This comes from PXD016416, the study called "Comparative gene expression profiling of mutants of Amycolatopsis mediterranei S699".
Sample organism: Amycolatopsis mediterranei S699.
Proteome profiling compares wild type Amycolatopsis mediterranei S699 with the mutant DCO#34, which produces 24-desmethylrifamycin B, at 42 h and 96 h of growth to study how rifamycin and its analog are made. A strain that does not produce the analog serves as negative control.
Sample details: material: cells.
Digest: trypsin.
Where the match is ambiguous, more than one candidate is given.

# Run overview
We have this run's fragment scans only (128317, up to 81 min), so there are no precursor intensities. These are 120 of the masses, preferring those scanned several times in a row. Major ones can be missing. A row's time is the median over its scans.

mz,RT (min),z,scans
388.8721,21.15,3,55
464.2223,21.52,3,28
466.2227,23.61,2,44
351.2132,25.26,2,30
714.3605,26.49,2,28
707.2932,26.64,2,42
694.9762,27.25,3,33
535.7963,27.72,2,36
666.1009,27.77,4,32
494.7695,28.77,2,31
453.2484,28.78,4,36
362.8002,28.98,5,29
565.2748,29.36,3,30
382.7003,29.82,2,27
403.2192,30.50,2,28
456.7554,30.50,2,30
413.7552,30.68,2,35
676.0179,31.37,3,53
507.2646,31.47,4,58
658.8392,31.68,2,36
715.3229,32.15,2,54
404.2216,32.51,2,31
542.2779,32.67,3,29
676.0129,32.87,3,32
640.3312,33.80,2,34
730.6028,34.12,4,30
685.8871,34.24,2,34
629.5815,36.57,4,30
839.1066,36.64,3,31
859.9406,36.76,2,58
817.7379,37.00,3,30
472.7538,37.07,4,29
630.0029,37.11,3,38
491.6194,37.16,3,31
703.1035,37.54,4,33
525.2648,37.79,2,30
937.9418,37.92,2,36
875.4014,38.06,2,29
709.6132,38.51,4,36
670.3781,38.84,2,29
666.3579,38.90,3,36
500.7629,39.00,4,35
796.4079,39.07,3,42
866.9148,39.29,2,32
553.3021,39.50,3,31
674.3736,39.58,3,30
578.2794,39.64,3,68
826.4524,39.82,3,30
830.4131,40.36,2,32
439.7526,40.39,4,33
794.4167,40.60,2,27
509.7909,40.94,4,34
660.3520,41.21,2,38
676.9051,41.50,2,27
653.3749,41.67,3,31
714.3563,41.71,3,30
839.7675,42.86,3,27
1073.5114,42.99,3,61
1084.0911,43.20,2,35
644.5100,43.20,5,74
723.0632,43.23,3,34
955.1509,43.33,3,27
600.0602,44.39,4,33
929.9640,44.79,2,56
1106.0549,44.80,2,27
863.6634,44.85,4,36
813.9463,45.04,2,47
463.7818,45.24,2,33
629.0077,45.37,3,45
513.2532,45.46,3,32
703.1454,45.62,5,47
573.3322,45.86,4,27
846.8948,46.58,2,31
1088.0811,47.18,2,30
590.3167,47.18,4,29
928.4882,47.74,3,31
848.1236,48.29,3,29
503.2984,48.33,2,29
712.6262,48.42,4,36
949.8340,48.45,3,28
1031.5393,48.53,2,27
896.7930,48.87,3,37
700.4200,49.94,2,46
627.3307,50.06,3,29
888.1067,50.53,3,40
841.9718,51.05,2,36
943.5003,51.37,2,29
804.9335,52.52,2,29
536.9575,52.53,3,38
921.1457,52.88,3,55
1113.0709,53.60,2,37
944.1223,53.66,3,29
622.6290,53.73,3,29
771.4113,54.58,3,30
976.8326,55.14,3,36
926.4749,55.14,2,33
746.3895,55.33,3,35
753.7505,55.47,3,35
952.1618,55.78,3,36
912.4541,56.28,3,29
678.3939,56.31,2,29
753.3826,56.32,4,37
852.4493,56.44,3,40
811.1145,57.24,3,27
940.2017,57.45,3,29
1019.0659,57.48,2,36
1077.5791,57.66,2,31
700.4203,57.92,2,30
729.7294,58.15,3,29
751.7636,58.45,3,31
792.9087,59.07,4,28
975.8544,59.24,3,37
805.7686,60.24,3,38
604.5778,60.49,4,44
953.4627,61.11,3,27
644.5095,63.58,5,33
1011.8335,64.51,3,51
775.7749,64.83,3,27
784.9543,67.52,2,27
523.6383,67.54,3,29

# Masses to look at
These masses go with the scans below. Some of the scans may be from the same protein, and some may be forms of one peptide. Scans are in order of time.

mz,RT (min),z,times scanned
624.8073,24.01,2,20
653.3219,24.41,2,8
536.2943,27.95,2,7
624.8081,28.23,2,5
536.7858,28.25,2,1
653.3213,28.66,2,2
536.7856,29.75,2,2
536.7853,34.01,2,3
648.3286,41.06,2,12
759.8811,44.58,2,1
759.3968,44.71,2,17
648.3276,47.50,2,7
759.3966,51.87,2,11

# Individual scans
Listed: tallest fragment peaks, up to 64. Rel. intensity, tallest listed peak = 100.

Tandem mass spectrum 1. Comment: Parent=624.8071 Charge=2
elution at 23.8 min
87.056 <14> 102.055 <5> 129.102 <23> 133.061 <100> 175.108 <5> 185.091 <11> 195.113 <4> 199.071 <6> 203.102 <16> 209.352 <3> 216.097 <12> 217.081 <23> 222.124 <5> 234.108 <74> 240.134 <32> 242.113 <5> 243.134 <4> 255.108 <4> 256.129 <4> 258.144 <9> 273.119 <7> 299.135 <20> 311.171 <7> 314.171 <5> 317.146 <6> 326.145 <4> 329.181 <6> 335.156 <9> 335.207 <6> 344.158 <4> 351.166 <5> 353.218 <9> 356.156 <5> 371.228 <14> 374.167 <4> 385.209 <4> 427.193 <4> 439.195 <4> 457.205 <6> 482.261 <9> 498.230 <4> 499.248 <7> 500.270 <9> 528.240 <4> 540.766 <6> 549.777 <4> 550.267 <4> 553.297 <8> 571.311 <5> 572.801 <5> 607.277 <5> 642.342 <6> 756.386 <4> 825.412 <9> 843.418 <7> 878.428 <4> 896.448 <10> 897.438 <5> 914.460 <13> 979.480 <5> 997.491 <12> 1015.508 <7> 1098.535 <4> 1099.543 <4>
What it could be:
- EKLEAAGGSATTN (very strong, 99%)
Protein: Large ribosomal subunit protein uL15 (rplO, A0A9R0NRC2)
Fragment assignments:
87.056	Imm-N
102.055	a1
133.061	y1
175.108	int. TT-28
185.091	int. TT-18
203.102	int. TT
216.097	y2-18
217.081	y2-17
234.108	y2
240.134	b2-18
243.134	int. LE
258.144	b2
273.119	int. AGGS
314.171	int. LEA
317.146	y3-18
335.156	y3
353.218	b3-18
371.228	b3
385.209	int. LEAA
482.261	b4-18
499.248	b11-18^2
500.270	b4
549.777	b12-18^2
550.267	b12-17^2
553.297	b5-18
571.311	b5
642.342	b6
756.386	b8
825.412	b9-18
843.418	b9
896.448	b10-18
897.438	b10-17
914.460	b10
997.491	b11-18
1015.508	b11
1098.535	b12-18
1099.543	b12-18 iso1

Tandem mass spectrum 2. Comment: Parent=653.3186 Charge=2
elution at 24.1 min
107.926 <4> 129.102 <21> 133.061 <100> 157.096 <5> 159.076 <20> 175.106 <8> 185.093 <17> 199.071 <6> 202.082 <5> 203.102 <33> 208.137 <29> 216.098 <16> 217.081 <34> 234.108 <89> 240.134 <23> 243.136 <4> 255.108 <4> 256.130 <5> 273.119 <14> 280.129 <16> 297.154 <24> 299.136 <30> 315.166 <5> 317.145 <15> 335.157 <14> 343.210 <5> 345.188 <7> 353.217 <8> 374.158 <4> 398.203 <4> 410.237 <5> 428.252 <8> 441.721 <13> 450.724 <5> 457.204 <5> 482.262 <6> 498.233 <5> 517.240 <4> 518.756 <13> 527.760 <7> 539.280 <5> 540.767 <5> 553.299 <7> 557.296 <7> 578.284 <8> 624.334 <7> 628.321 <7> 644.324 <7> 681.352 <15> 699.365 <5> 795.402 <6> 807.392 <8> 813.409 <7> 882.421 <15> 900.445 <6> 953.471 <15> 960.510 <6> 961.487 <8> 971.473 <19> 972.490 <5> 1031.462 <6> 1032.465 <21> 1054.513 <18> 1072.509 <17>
Compared with scan 1, the neutral mass is about 57.02 Da heavier. The peaks in common include scan 1's y1, y2 and y3. Moved by the same mass: that scan's b2 to 315.166, b3 to 428.252, b4 to 557.296, b5 to 628.321, b6 to 699.365.
What it could be:
- E(+57.02)KLEAAGGSATTN (weak, 60%)
- EK(+57.02)LEAAGGSATTN (very weak, 10%)
Protein: Large ribosomal subunit protein uL15 (rplO, A0A9R0NRC2), if the peptide is right
Fragment assignments for the first candidate:
133.061	y1
159.076	a1
175.106	int. TT-28
185.093	int. TT-18
202.082	int. GGS
203.102	int. TT
216.098	y2-18
217.081	y2-17
234.108	y2
243.136	int. LE
273.119	int. AGGS
297.154	b2-18
315.166	b2
317.145	y3-18
335.157	y3
398.203	b8-18^2
410.237	b3-18
428.252	b3
441.721	b9-18^2
450.724	b9^2
527.760	b11-18^2
539.280	b4-18
557.296	b4
578.284	b12-18^2
628.321	b5
644.324	precursor-18^2
681.352	b6-18
699.365	b6
795.402	b8-18
813.409	b8
882.421	b9-18
900.445	b9
953.471	b10-18
971.473	b10
1054.513	b11-18
1072.509	b11

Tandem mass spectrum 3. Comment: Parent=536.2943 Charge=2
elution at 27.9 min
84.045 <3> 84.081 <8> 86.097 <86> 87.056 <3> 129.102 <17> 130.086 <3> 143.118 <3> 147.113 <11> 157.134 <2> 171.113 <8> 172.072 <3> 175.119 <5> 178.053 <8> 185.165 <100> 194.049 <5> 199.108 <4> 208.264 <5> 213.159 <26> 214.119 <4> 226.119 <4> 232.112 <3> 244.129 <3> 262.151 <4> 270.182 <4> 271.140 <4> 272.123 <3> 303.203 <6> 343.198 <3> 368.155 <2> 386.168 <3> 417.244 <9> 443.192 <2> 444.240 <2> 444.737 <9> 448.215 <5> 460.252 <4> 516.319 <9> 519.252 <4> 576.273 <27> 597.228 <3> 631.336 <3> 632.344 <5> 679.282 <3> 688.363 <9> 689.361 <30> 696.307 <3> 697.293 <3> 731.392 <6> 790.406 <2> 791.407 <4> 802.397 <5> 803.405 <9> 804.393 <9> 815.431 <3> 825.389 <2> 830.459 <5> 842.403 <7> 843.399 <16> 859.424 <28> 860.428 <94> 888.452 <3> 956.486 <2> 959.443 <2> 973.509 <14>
What it could be:
- VLGNGDVNGVK (very strong, 99%)
Protein: Large ribosomal subunit protein uL15 (rplO, A0A9R0NRC2)
Fragment assignments:
84.081	Imm-K-17
86.097	Imm-L/I
87.056	Imm-N
129.102	y1-18
130.086	y1-17
143.118	int. LG-28
147.113	y1
171.113	int. LG
172.072	int. GN
185.165	a2
213.159	b2
214.119	int. VN
270.182	b3
271.140	int. VNG
272.123	int. GDV
303.203	y3
386.168	int. NGDV
417.244	y4
516.319	y5
631.336	y6
688.363	y7
802.397	y8
842.403	y9-17
859.424	y9

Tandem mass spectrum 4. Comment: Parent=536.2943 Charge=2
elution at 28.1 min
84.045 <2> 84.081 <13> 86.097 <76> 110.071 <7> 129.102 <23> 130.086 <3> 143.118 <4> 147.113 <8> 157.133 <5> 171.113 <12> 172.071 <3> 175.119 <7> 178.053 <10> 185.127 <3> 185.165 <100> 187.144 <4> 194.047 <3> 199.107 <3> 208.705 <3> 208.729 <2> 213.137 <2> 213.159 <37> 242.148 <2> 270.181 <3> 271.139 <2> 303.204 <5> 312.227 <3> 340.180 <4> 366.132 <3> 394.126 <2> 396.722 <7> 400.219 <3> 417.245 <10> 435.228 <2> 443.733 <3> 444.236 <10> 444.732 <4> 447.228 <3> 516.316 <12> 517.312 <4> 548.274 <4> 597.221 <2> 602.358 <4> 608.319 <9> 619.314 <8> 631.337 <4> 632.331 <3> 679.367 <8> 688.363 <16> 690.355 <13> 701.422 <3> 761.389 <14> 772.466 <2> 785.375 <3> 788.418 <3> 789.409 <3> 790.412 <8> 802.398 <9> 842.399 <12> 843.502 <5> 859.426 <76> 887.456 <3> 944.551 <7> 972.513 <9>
The same precursor as scan 3 and at about the same time. The peaks in common include scan 3's y1, y3, y4, y5, y6, y7, y8 and y9.
What it could be:
- VLGNGDVNGVK (very strong, 99%)
Protein: Large ribosomal subunit protein uL15 (rplO, A0A9R0NRC2)
Fragment assignments:
84.081	Imm-K-17
86.097	Imm-L/I
129.102	y1-18
130.086	y1-17
143.118	int. LG-28
147.113	y1
171.113	int. LG
172.071	int. GN
185.165	a2
213.159	b2
270.181	b3
271.139	int. VNG
303.204	y3
400.219	y4-17
417.245	y4
516.316	y5
631.337	y6
688.363	y7
785.375	y8-17
802.398	y8
842.399	y9-17
859.426	y9
972.513	y10

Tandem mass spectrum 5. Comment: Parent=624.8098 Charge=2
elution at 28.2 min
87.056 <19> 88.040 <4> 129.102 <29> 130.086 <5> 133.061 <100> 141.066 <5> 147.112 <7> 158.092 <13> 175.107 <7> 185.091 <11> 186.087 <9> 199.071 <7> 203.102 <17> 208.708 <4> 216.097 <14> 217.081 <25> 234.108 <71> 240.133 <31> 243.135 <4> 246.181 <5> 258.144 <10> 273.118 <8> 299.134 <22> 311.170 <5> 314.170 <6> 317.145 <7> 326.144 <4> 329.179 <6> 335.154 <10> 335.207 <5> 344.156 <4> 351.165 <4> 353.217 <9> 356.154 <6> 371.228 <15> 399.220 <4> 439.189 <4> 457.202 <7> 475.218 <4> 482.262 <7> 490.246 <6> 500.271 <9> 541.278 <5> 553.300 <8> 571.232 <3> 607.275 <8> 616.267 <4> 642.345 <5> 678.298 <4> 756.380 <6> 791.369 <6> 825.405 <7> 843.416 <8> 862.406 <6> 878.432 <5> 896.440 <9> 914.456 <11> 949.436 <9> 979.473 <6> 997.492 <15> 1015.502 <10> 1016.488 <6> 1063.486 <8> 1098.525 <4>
Same precursor as scan 1, but 4 min later. Shared peaks include that scan's b6, b8, b9, b10, b11, y1, y2 and y3.
What it could be:
- EKLEAAGGSATTN (very strong, 99%)
Protein: Large ribosomal subunit protein uL15 (rplO, A0A9R0NRC2)
Fragment assignments:
87.056	Imm-N
133.061	y1
175.107	int. TT-28
185.091	int. TT-18
186.087	int. AGG
203.102	int. TT
216.097	y2-18
217.081	y2-17
234.108	y2
240.133	b2-18
243.135	int. LE
258.144	b2
273.118	int. AGGS
314.170	int. LEA
317.145	y3-18
335.154	y3
353.217	b3-18
371.228	b3
475.218	y5-18
482.262	b4-18
500.271	b4
553.300	b5-18
642.345	b6
678.298	y8
756.380	b8
825.405	b9-18
843.416	b9
896.440	b10-18
914.456	b10
997.492	b11-18
1015.502	b11

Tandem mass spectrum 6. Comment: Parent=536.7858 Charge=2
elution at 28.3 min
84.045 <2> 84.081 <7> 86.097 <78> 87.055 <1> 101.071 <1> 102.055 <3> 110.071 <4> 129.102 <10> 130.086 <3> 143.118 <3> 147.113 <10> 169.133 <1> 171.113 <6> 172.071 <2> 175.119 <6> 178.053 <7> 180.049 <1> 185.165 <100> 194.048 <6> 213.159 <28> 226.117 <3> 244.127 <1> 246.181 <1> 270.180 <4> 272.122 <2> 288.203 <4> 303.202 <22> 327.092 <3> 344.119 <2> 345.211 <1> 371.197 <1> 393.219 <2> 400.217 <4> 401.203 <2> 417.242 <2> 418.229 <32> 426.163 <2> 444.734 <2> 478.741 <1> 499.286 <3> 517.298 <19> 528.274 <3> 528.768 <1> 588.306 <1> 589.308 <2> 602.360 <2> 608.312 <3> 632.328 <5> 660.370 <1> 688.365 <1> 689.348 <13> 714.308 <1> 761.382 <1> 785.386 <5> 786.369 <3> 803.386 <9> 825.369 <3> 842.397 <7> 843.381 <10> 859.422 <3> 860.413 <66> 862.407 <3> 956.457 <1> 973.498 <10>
Compared with scan 3, the neutral mass is about 0.98 Da heavier. Shared peaks include scan 3's b2, b3, y1 and y3. Moved by the same mass: that scan's y4 to 418.229, y5 to 517.298, y6 to 632.328, y7 to 689.348, y8 to 803.386.
What it could be:
- VLGNGDVN(+0.98)GVK (very strong, 99%)
Protein: Large ribosomal subunit protein uL15 (rplO, A0A9R0NRC2)
Fragment assignments:
84.081	Imm-K-17
86.097	Imm-L/I
87.055	Imm-N
129.102	y1-18
130.086	y1-17
143.118	int. LG-28
147.113	y1
171.113	int. LG
172.071	int. GN
185.165	a2
213.159	b2
246.181	y2
270.180	b3
272.122	int. GDV
303.202	y3
344.119	int. GNGD
400.217	y4-18
401.203	y4-17
418.229	y4
478.741	y10-17^2
517.298	y5
528.274	precursor-17^2
632.328	y6
689.348	y7
785.386	y8-18
786.369	y8-17
803.386	y8
842.397	y9-18
843.381	y9-17
860.413	y9
956.457	y10-17
973.498	y10

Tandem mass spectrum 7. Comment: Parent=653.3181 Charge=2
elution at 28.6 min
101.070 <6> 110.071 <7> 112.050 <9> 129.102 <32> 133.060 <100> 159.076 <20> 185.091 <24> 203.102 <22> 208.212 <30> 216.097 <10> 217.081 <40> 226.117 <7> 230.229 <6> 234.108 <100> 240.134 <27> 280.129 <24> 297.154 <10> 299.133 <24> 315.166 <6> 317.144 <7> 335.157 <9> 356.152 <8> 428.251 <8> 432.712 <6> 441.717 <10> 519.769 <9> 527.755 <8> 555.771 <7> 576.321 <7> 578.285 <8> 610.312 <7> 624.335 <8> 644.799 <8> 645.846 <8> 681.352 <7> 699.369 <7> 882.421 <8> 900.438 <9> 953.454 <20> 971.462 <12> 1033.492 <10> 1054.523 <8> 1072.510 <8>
Against scan 5, the neutral mass is about 57.02 Da heavier. Recurring here: that scan's y1, y2 and y3. Shifted by that mass: that scan's b2 to 315.166, b3 to 428.251, b6 to 699.369, b9 to 900.438, b10 to 971.462.
What it could be:
- E(+57.02)KLEAAGGSATTN (weak, 55%)
- (+57.02)-EKLEAAGGSATTN (very weak, 10%)
- EK(+57.02)LEAAGGSATTN (very weak, 5%)
Protein: Large ribosomal subunit protein uL15 (rplO, A0A9R0NRC2), if the peptide is right
Fragment assignments for the first candidate:
133.060	y1
159.076	a1
185.091	int. TT-18
203.102	int. TT
216.097	y2-18
217.081	y2-17
234.108	y2
297.154	b2-18
315.166	b2
317.144	y3-18
335.157	y3
428.251	b3
441.717	b9-18^2
527.755	b11-18^2
578.285	b12-18^2
610.312	b5-18
644.799	precursor-17^2
681.352	b6-18
699.369	b6
882.421	b9-18
900.438	b9
953.454	b10-18
971.462	b10
1054.523	b11-18
1072.510	b11

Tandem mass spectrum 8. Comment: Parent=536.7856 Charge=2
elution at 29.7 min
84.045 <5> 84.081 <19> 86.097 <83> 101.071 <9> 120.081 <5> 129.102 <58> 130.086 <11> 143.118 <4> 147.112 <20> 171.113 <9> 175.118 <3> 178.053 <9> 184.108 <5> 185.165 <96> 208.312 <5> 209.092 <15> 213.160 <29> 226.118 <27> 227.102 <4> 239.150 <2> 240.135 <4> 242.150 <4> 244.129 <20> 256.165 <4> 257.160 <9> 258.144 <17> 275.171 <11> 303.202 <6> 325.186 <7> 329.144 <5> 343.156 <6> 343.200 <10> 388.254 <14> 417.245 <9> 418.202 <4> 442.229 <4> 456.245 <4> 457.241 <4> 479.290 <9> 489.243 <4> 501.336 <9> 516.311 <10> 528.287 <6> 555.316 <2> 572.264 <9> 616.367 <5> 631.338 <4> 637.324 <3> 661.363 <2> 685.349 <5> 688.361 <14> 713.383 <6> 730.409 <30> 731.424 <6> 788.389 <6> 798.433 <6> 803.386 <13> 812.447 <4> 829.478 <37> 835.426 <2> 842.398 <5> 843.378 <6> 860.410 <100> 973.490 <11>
The same precursor as scan 6. A modification may sit on another residue here, which would move the fragments between the two sites. The peaks in common include that scan's b2, y1, y3, y8, y9 and y10.
What it could be:
- VLGN(+0.98)GDVNGVK (very strong, 99%)
Protein: Large ribosomal subunit protein uL15 (rplO, A0A9R0NRC2)
Fragment assignments:
84.081	Imm-K-17
86.097	Imm-L/I
129.102	y1-18
130.086	y1-17
143.118	int. LG-28
147.112	y1
171.113	int. LG
185.165	a2
213.160	b2
303.202	y3
329.144	int. DVN
417.245	y4
442.229	b5
516.311	y5
631.338	y6
688.361	y7
803.386	y8
842.398	y9-18
843.378	y9-17
860.410	y9
973.490	y10

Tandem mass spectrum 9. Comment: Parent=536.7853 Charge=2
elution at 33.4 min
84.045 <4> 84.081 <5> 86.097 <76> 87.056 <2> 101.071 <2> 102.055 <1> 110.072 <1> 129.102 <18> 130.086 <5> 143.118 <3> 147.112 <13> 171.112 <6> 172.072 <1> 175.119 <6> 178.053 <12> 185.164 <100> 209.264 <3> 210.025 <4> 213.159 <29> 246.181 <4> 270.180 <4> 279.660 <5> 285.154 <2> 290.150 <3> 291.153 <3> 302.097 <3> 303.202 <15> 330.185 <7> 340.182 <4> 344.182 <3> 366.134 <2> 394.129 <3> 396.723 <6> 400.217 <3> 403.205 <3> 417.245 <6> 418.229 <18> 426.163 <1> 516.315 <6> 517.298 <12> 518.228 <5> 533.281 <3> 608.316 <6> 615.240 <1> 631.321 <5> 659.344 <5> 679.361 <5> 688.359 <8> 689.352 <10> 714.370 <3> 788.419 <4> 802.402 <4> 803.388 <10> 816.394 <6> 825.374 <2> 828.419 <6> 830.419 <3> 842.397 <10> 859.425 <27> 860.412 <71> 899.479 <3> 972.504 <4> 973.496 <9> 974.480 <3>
Same precursor as scan 8, but 4 min later. The peaks in common include scan 8's y1, y3, y4, y5, y7, y8, y9 and y10.
What it could be:
- VLGN(+0.98)GDVNGVK (weak, 55%)
- VLGNGDVN(+0.98)GVK (weak, 40%)
Protein: Large ribosomal subunit protein uL15 (rplO, A0A9R0NRC2)
Fragment assignments for the first candidate:
84.081	Imm-K-17
86.097	Imm-L/I
87.056	Imm-N
129.102	y1-18
130.086	y1-17
143.118	int. LG-28
147.112	y1
171.112	int. LG
172.072	int. NG
185.164	a2
213.159	b2
246.181	y2
270.180	b3
303.202	y3
400.217	y4-17
417.245	y4
516.315	y5
688.359	y7
803.388	y8
842.397	y9-18
860.412	y9
973.496	y10

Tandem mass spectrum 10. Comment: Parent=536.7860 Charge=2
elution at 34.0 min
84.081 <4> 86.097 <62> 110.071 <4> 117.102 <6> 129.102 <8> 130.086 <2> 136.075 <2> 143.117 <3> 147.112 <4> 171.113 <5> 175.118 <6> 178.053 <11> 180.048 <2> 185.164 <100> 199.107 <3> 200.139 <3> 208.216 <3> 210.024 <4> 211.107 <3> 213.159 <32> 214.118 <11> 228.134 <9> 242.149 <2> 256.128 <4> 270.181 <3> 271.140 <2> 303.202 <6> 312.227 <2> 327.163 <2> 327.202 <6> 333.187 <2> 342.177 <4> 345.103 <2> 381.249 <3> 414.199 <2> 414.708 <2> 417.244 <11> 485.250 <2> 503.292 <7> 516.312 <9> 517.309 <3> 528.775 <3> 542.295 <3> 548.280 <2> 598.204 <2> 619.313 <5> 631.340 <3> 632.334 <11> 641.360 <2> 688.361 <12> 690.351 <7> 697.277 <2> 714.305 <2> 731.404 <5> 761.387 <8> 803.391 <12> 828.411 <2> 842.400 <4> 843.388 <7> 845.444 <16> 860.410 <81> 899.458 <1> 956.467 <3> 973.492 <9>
The same precursor as scan 6, but 6 min later. A modification may sit on another residue here, which would move the fragments between the two sites. Recurring here: scan 6's b2, b3, y1, y3, y8, y9 and y10.
What it could be:
- VLGN(+0.98)GDVNGVK (very strong, 99%)
Protein: Large ribosomal subunit protein uL15 (rplO, A0A9R0NRC2)
Fragment assignments:
84.081	Imm-K-17
86.097	Imm-L/I
129.102	y1-18
130.086	y1-17
143.117	int. LG-28
147.112	y1
171.113	int. LG
185.164	a2
213.159	b2
214.118	int. VN
270.181	b3
271.140	int. VNG
303.202	y3
345.103	int. GN(+0.98)GD
417.244	y4
516.312	y5
631.340	y6
688.361	y7
803.391	y8
842.400	y9-18
843.388	y9-17
860.410	y9
956.467	y10-17
973.492	y10

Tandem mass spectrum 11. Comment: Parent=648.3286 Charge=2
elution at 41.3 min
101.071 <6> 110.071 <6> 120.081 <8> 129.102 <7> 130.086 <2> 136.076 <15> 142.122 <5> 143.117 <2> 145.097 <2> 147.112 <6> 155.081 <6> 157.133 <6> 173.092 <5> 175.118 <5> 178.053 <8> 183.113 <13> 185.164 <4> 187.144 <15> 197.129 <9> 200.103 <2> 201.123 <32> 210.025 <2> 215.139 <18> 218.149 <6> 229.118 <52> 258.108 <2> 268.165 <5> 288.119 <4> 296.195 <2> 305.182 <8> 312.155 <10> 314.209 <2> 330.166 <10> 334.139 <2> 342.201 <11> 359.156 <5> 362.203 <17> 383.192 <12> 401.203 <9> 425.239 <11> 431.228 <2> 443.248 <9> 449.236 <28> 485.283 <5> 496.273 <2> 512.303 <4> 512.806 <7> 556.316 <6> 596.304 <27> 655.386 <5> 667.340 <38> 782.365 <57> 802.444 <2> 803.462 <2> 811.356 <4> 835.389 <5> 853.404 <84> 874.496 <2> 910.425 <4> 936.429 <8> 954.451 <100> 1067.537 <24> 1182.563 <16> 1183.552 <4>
What it could be:
- LDITADAFSGSAK (very strong, 99%)
Protein: Large ribosomal subunit protein uL15 (rplO, A0A9R0NRC2)
Fragment assignments:
120.081	Imm-F
129.102	y1-18
130.086	y1-17
145.097	int. TA-28
147.112	y1
155.081	int. TA-18
173.092	int. TA
187.144	int. IT-28
197.129	int. IT-18
201.123	a2
215.139	int. IT
218.149	y2
229.118	b2
258.108	int. ADA
288.119	int. TAD
305.182	y3
312.155	int. DIT-18
314.209	a3
330.166	int. DIT
334.139	int. DAF
342.201	b3
359.156	int. TADA
362.203	y4
401.203	int. DITA
425.239	b4-18
431.228	y5-18
443.248	b4
449.236	y5
496.273	b5-18
596.304	y6
667.340	y7
782.365	y8
835.389	y9-18
853.404	y9
954.451	y10
1067.537	y11
1182.563	y12

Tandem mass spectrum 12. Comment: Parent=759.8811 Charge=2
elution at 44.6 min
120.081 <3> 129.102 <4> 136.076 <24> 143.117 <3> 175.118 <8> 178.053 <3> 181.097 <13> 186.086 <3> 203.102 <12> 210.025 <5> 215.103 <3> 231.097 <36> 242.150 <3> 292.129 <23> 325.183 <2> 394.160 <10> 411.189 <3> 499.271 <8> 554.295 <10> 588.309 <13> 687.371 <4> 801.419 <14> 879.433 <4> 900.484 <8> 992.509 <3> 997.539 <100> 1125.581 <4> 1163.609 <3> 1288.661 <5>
What it could be:
- TEYQPVNVGD(+57.02)IAR (moderate, 70%)
Protein: Large ribosomal subunit protein uL15 (rplO, A0A9R0NRC2), if the peptide is right
Fragment assignments:
136.076	Imm-Y
175.118	y1
203.102	a2
231.097	b2
292.129	int. YQ
325.183	int. QPV
394.160	b3
499.271	y9^2
554.295	y10-18^2
588.309	y5
687.371	y6
801.419	y7
900.484	y8
997.539	y9
1288.661	y11

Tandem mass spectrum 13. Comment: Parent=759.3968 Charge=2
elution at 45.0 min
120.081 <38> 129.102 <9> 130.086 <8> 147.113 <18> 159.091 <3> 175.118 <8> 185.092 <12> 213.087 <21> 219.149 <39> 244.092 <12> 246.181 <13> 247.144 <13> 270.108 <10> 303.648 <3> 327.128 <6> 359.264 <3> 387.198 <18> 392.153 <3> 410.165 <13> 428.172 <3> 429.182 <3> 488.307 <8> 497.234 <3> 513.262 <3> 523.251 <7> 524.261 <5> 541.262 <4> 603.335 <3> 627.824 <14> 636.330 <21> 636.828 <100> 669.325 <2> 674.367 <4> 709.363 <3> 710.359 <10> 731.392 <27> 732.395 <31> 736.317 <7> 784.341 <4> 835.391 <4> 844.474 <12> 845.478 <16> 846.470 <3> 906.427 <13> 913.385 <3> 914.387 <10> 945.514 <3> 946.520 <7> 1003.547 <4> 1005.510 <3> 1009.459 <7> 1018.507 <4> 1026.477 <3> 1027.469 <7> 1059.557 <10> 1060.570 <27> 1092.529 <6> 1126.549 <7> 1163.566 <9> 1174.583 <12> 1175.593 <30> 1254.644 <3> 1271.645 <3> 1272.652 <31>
What it could be:
- VFPDGGTIGADELVK (very strong, 99%)
Protein: Large ribosomal subunit protein uL15 (rplO, A0A9R0NRC2)
Fragment assignments:
120.081	Imm-F
129.102	y1-18
130.086	y1-17
147.113	y1
219.149	a2
244.092	int. GAD
246.181	y2
247.144	b2
270.108	int. PDG
327.128	int. PDGG
359.264	y3
488.307	y4
541.262	int. PDGGTI
603.335	y5
627.824	y13-17^2
636.330	y13^2
674.367	y6
731.392	y7
844.474	y8
945.514	y9
1059.557	y11
1174.583	y12
1271.645	y13

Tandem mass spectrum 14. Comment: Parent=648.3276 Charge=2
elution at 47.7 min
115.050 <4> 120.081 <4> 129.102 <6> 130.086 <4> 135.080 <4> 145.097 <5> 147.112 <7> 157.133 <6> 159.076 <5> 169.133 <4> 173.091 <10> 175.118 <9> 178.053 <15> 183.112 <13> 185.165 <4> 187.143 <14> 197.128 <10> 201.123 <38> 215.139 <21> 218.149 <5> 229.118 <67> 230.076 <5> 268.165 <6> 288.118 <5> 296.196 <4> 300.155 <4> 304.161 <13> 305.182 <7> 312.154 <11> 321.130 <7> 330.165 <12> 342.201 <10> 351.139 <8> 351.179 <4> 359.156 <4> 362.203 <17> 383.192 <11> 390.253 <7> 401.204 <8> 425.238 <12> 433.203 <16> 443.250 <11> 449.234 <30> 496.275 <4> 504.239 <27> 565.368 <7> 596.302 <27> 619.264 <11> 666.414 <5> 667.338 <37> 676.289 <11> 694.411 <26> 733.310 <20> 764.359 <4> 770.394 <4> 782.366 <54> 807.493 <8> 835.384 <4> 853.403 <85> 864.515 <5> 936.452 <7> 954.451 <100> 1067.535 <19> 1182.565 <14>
The same precursor as scan 11, but 6 min later. The peaks in common include scan 11's y5, y6, y7, y8, y9, y10, y11 and y12.
What it could be:
- LDITADAFSGSAK (very strong, 99%)
Protein: Large ribosomal subunit protein uL15 (rplO, A0A9R0NRC2)
Fragment assignments:
120.081	Imm-F
129.102	y1-18
130.086	y1-17
145.097	int. TA-28
147.112	y1
159.076	int. SA
173.091	int. TA
187.143	int. IT-28
197.128	int. IT-18
201.123	a2
215.139	int. IT
218.149	y2
229.118	b2
288.118	int. TAD
305.182	y3
312.154	int. DIT-18
330.165	int. DIT
342.201	b3
359.156	int. TADA
362.203	y4
401.204	int. DITA
425.238	b4-18
443.250	b4
449.234	y5
496.275	b5-18
596.302	y6
667.338	y7
764.359	y8-18
782.366	y8
853.403	y9
954.451	y10
1067.535	y11
1182.565	y12

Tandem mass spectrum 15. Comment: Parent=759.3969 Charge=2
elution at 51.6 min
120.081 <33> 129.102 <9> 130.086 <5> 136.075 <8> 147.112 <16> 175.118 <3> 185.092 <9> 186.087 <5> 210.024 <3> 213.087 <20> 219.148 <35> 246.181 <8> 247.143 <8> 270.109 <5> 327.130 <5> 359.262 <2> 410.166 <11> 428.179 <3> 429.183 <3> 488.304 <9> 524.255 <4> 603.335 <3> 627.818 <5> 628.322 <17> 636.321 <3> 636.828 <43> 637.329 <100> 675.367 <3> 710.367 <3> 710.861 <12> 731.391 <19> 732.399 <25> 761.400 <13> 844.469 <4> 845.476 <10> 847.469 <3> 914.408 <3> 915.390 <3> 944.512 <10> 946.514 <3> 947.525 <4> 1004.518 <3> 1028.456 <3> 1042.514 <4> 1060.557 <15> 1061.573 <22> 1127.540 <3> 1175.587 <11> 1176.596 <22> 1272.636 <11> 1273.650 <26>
The same precursor as scan 13, but 7 min later. Recurring here: that scan's y1, y2, y3, y4, y5, y7, y8 and y13^2.
What it could be:
- VFPDGGTIGADELVK (very strong, 99%)
Protein: Large ribosomal subunit protein uL15 (rplO, A0A9R0NRC2)
Fragment assignments:
120.081	Imm-F
129.102	y1-18
130.086	y1-17
147.112	y1
219.148	a2
246.181	y2
247.143	b2
270.109	int. PDG
327.130	int. PDGG
359.262	y3
428.179	int. PDGGT
488.304	y4
603.335	y5
627.818	y13-17^2
636.321	y13^2
731.391	y7
844.469	y8
1272.636	b13

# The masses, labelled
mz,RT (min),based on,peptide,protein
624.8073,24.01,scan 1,EKLEAAGGSATTN,rplO
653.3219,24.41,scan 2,E(+57.02)KLEAAGGSATTN (uncertain),"rplO, if the peptide is right"
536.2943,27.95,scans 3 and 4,VLGNGDVNGVK,rplO
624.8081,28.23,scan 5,EKLEAAGGSATTN,rplO
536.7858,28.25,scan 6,VLGNGDVN(+0.98)GVK,rplO
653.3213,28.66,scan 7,E(+57.02)KLEAAGGSATTN (uncertain),"rplO, if the peptide is right"
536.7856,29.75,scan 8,VLGN(+0.98)GDVNGVK,rplO
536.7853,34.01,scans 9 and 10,VLGN(+0.98)GDVNGVK,rplO
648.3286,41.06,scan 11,LDITADAFSGSAK,rplO
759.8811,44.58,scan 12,TEYQPVNVGD(+57.02)IAR (uncertain),"rplO, if the peptide is right"
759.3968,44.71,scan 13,VFPDGGTIGADELVK,rplO
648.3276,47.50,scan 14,LDITADAFSGSAK,rplO
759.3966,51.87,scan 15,VFPDGGTIGADELVK,rplO

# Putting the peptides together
- Scans 1, 3, 4, 5, 6, 8, 9, 10, 11, 13, 14 and 15: 4 peptides of Large ribosomal subunit protein uL15 (rplO, A0A9R0NRC2). These scans cover residues 86-100 and 112-148 of its 148 residues. Scans 2, 7 and 12 may belong here too.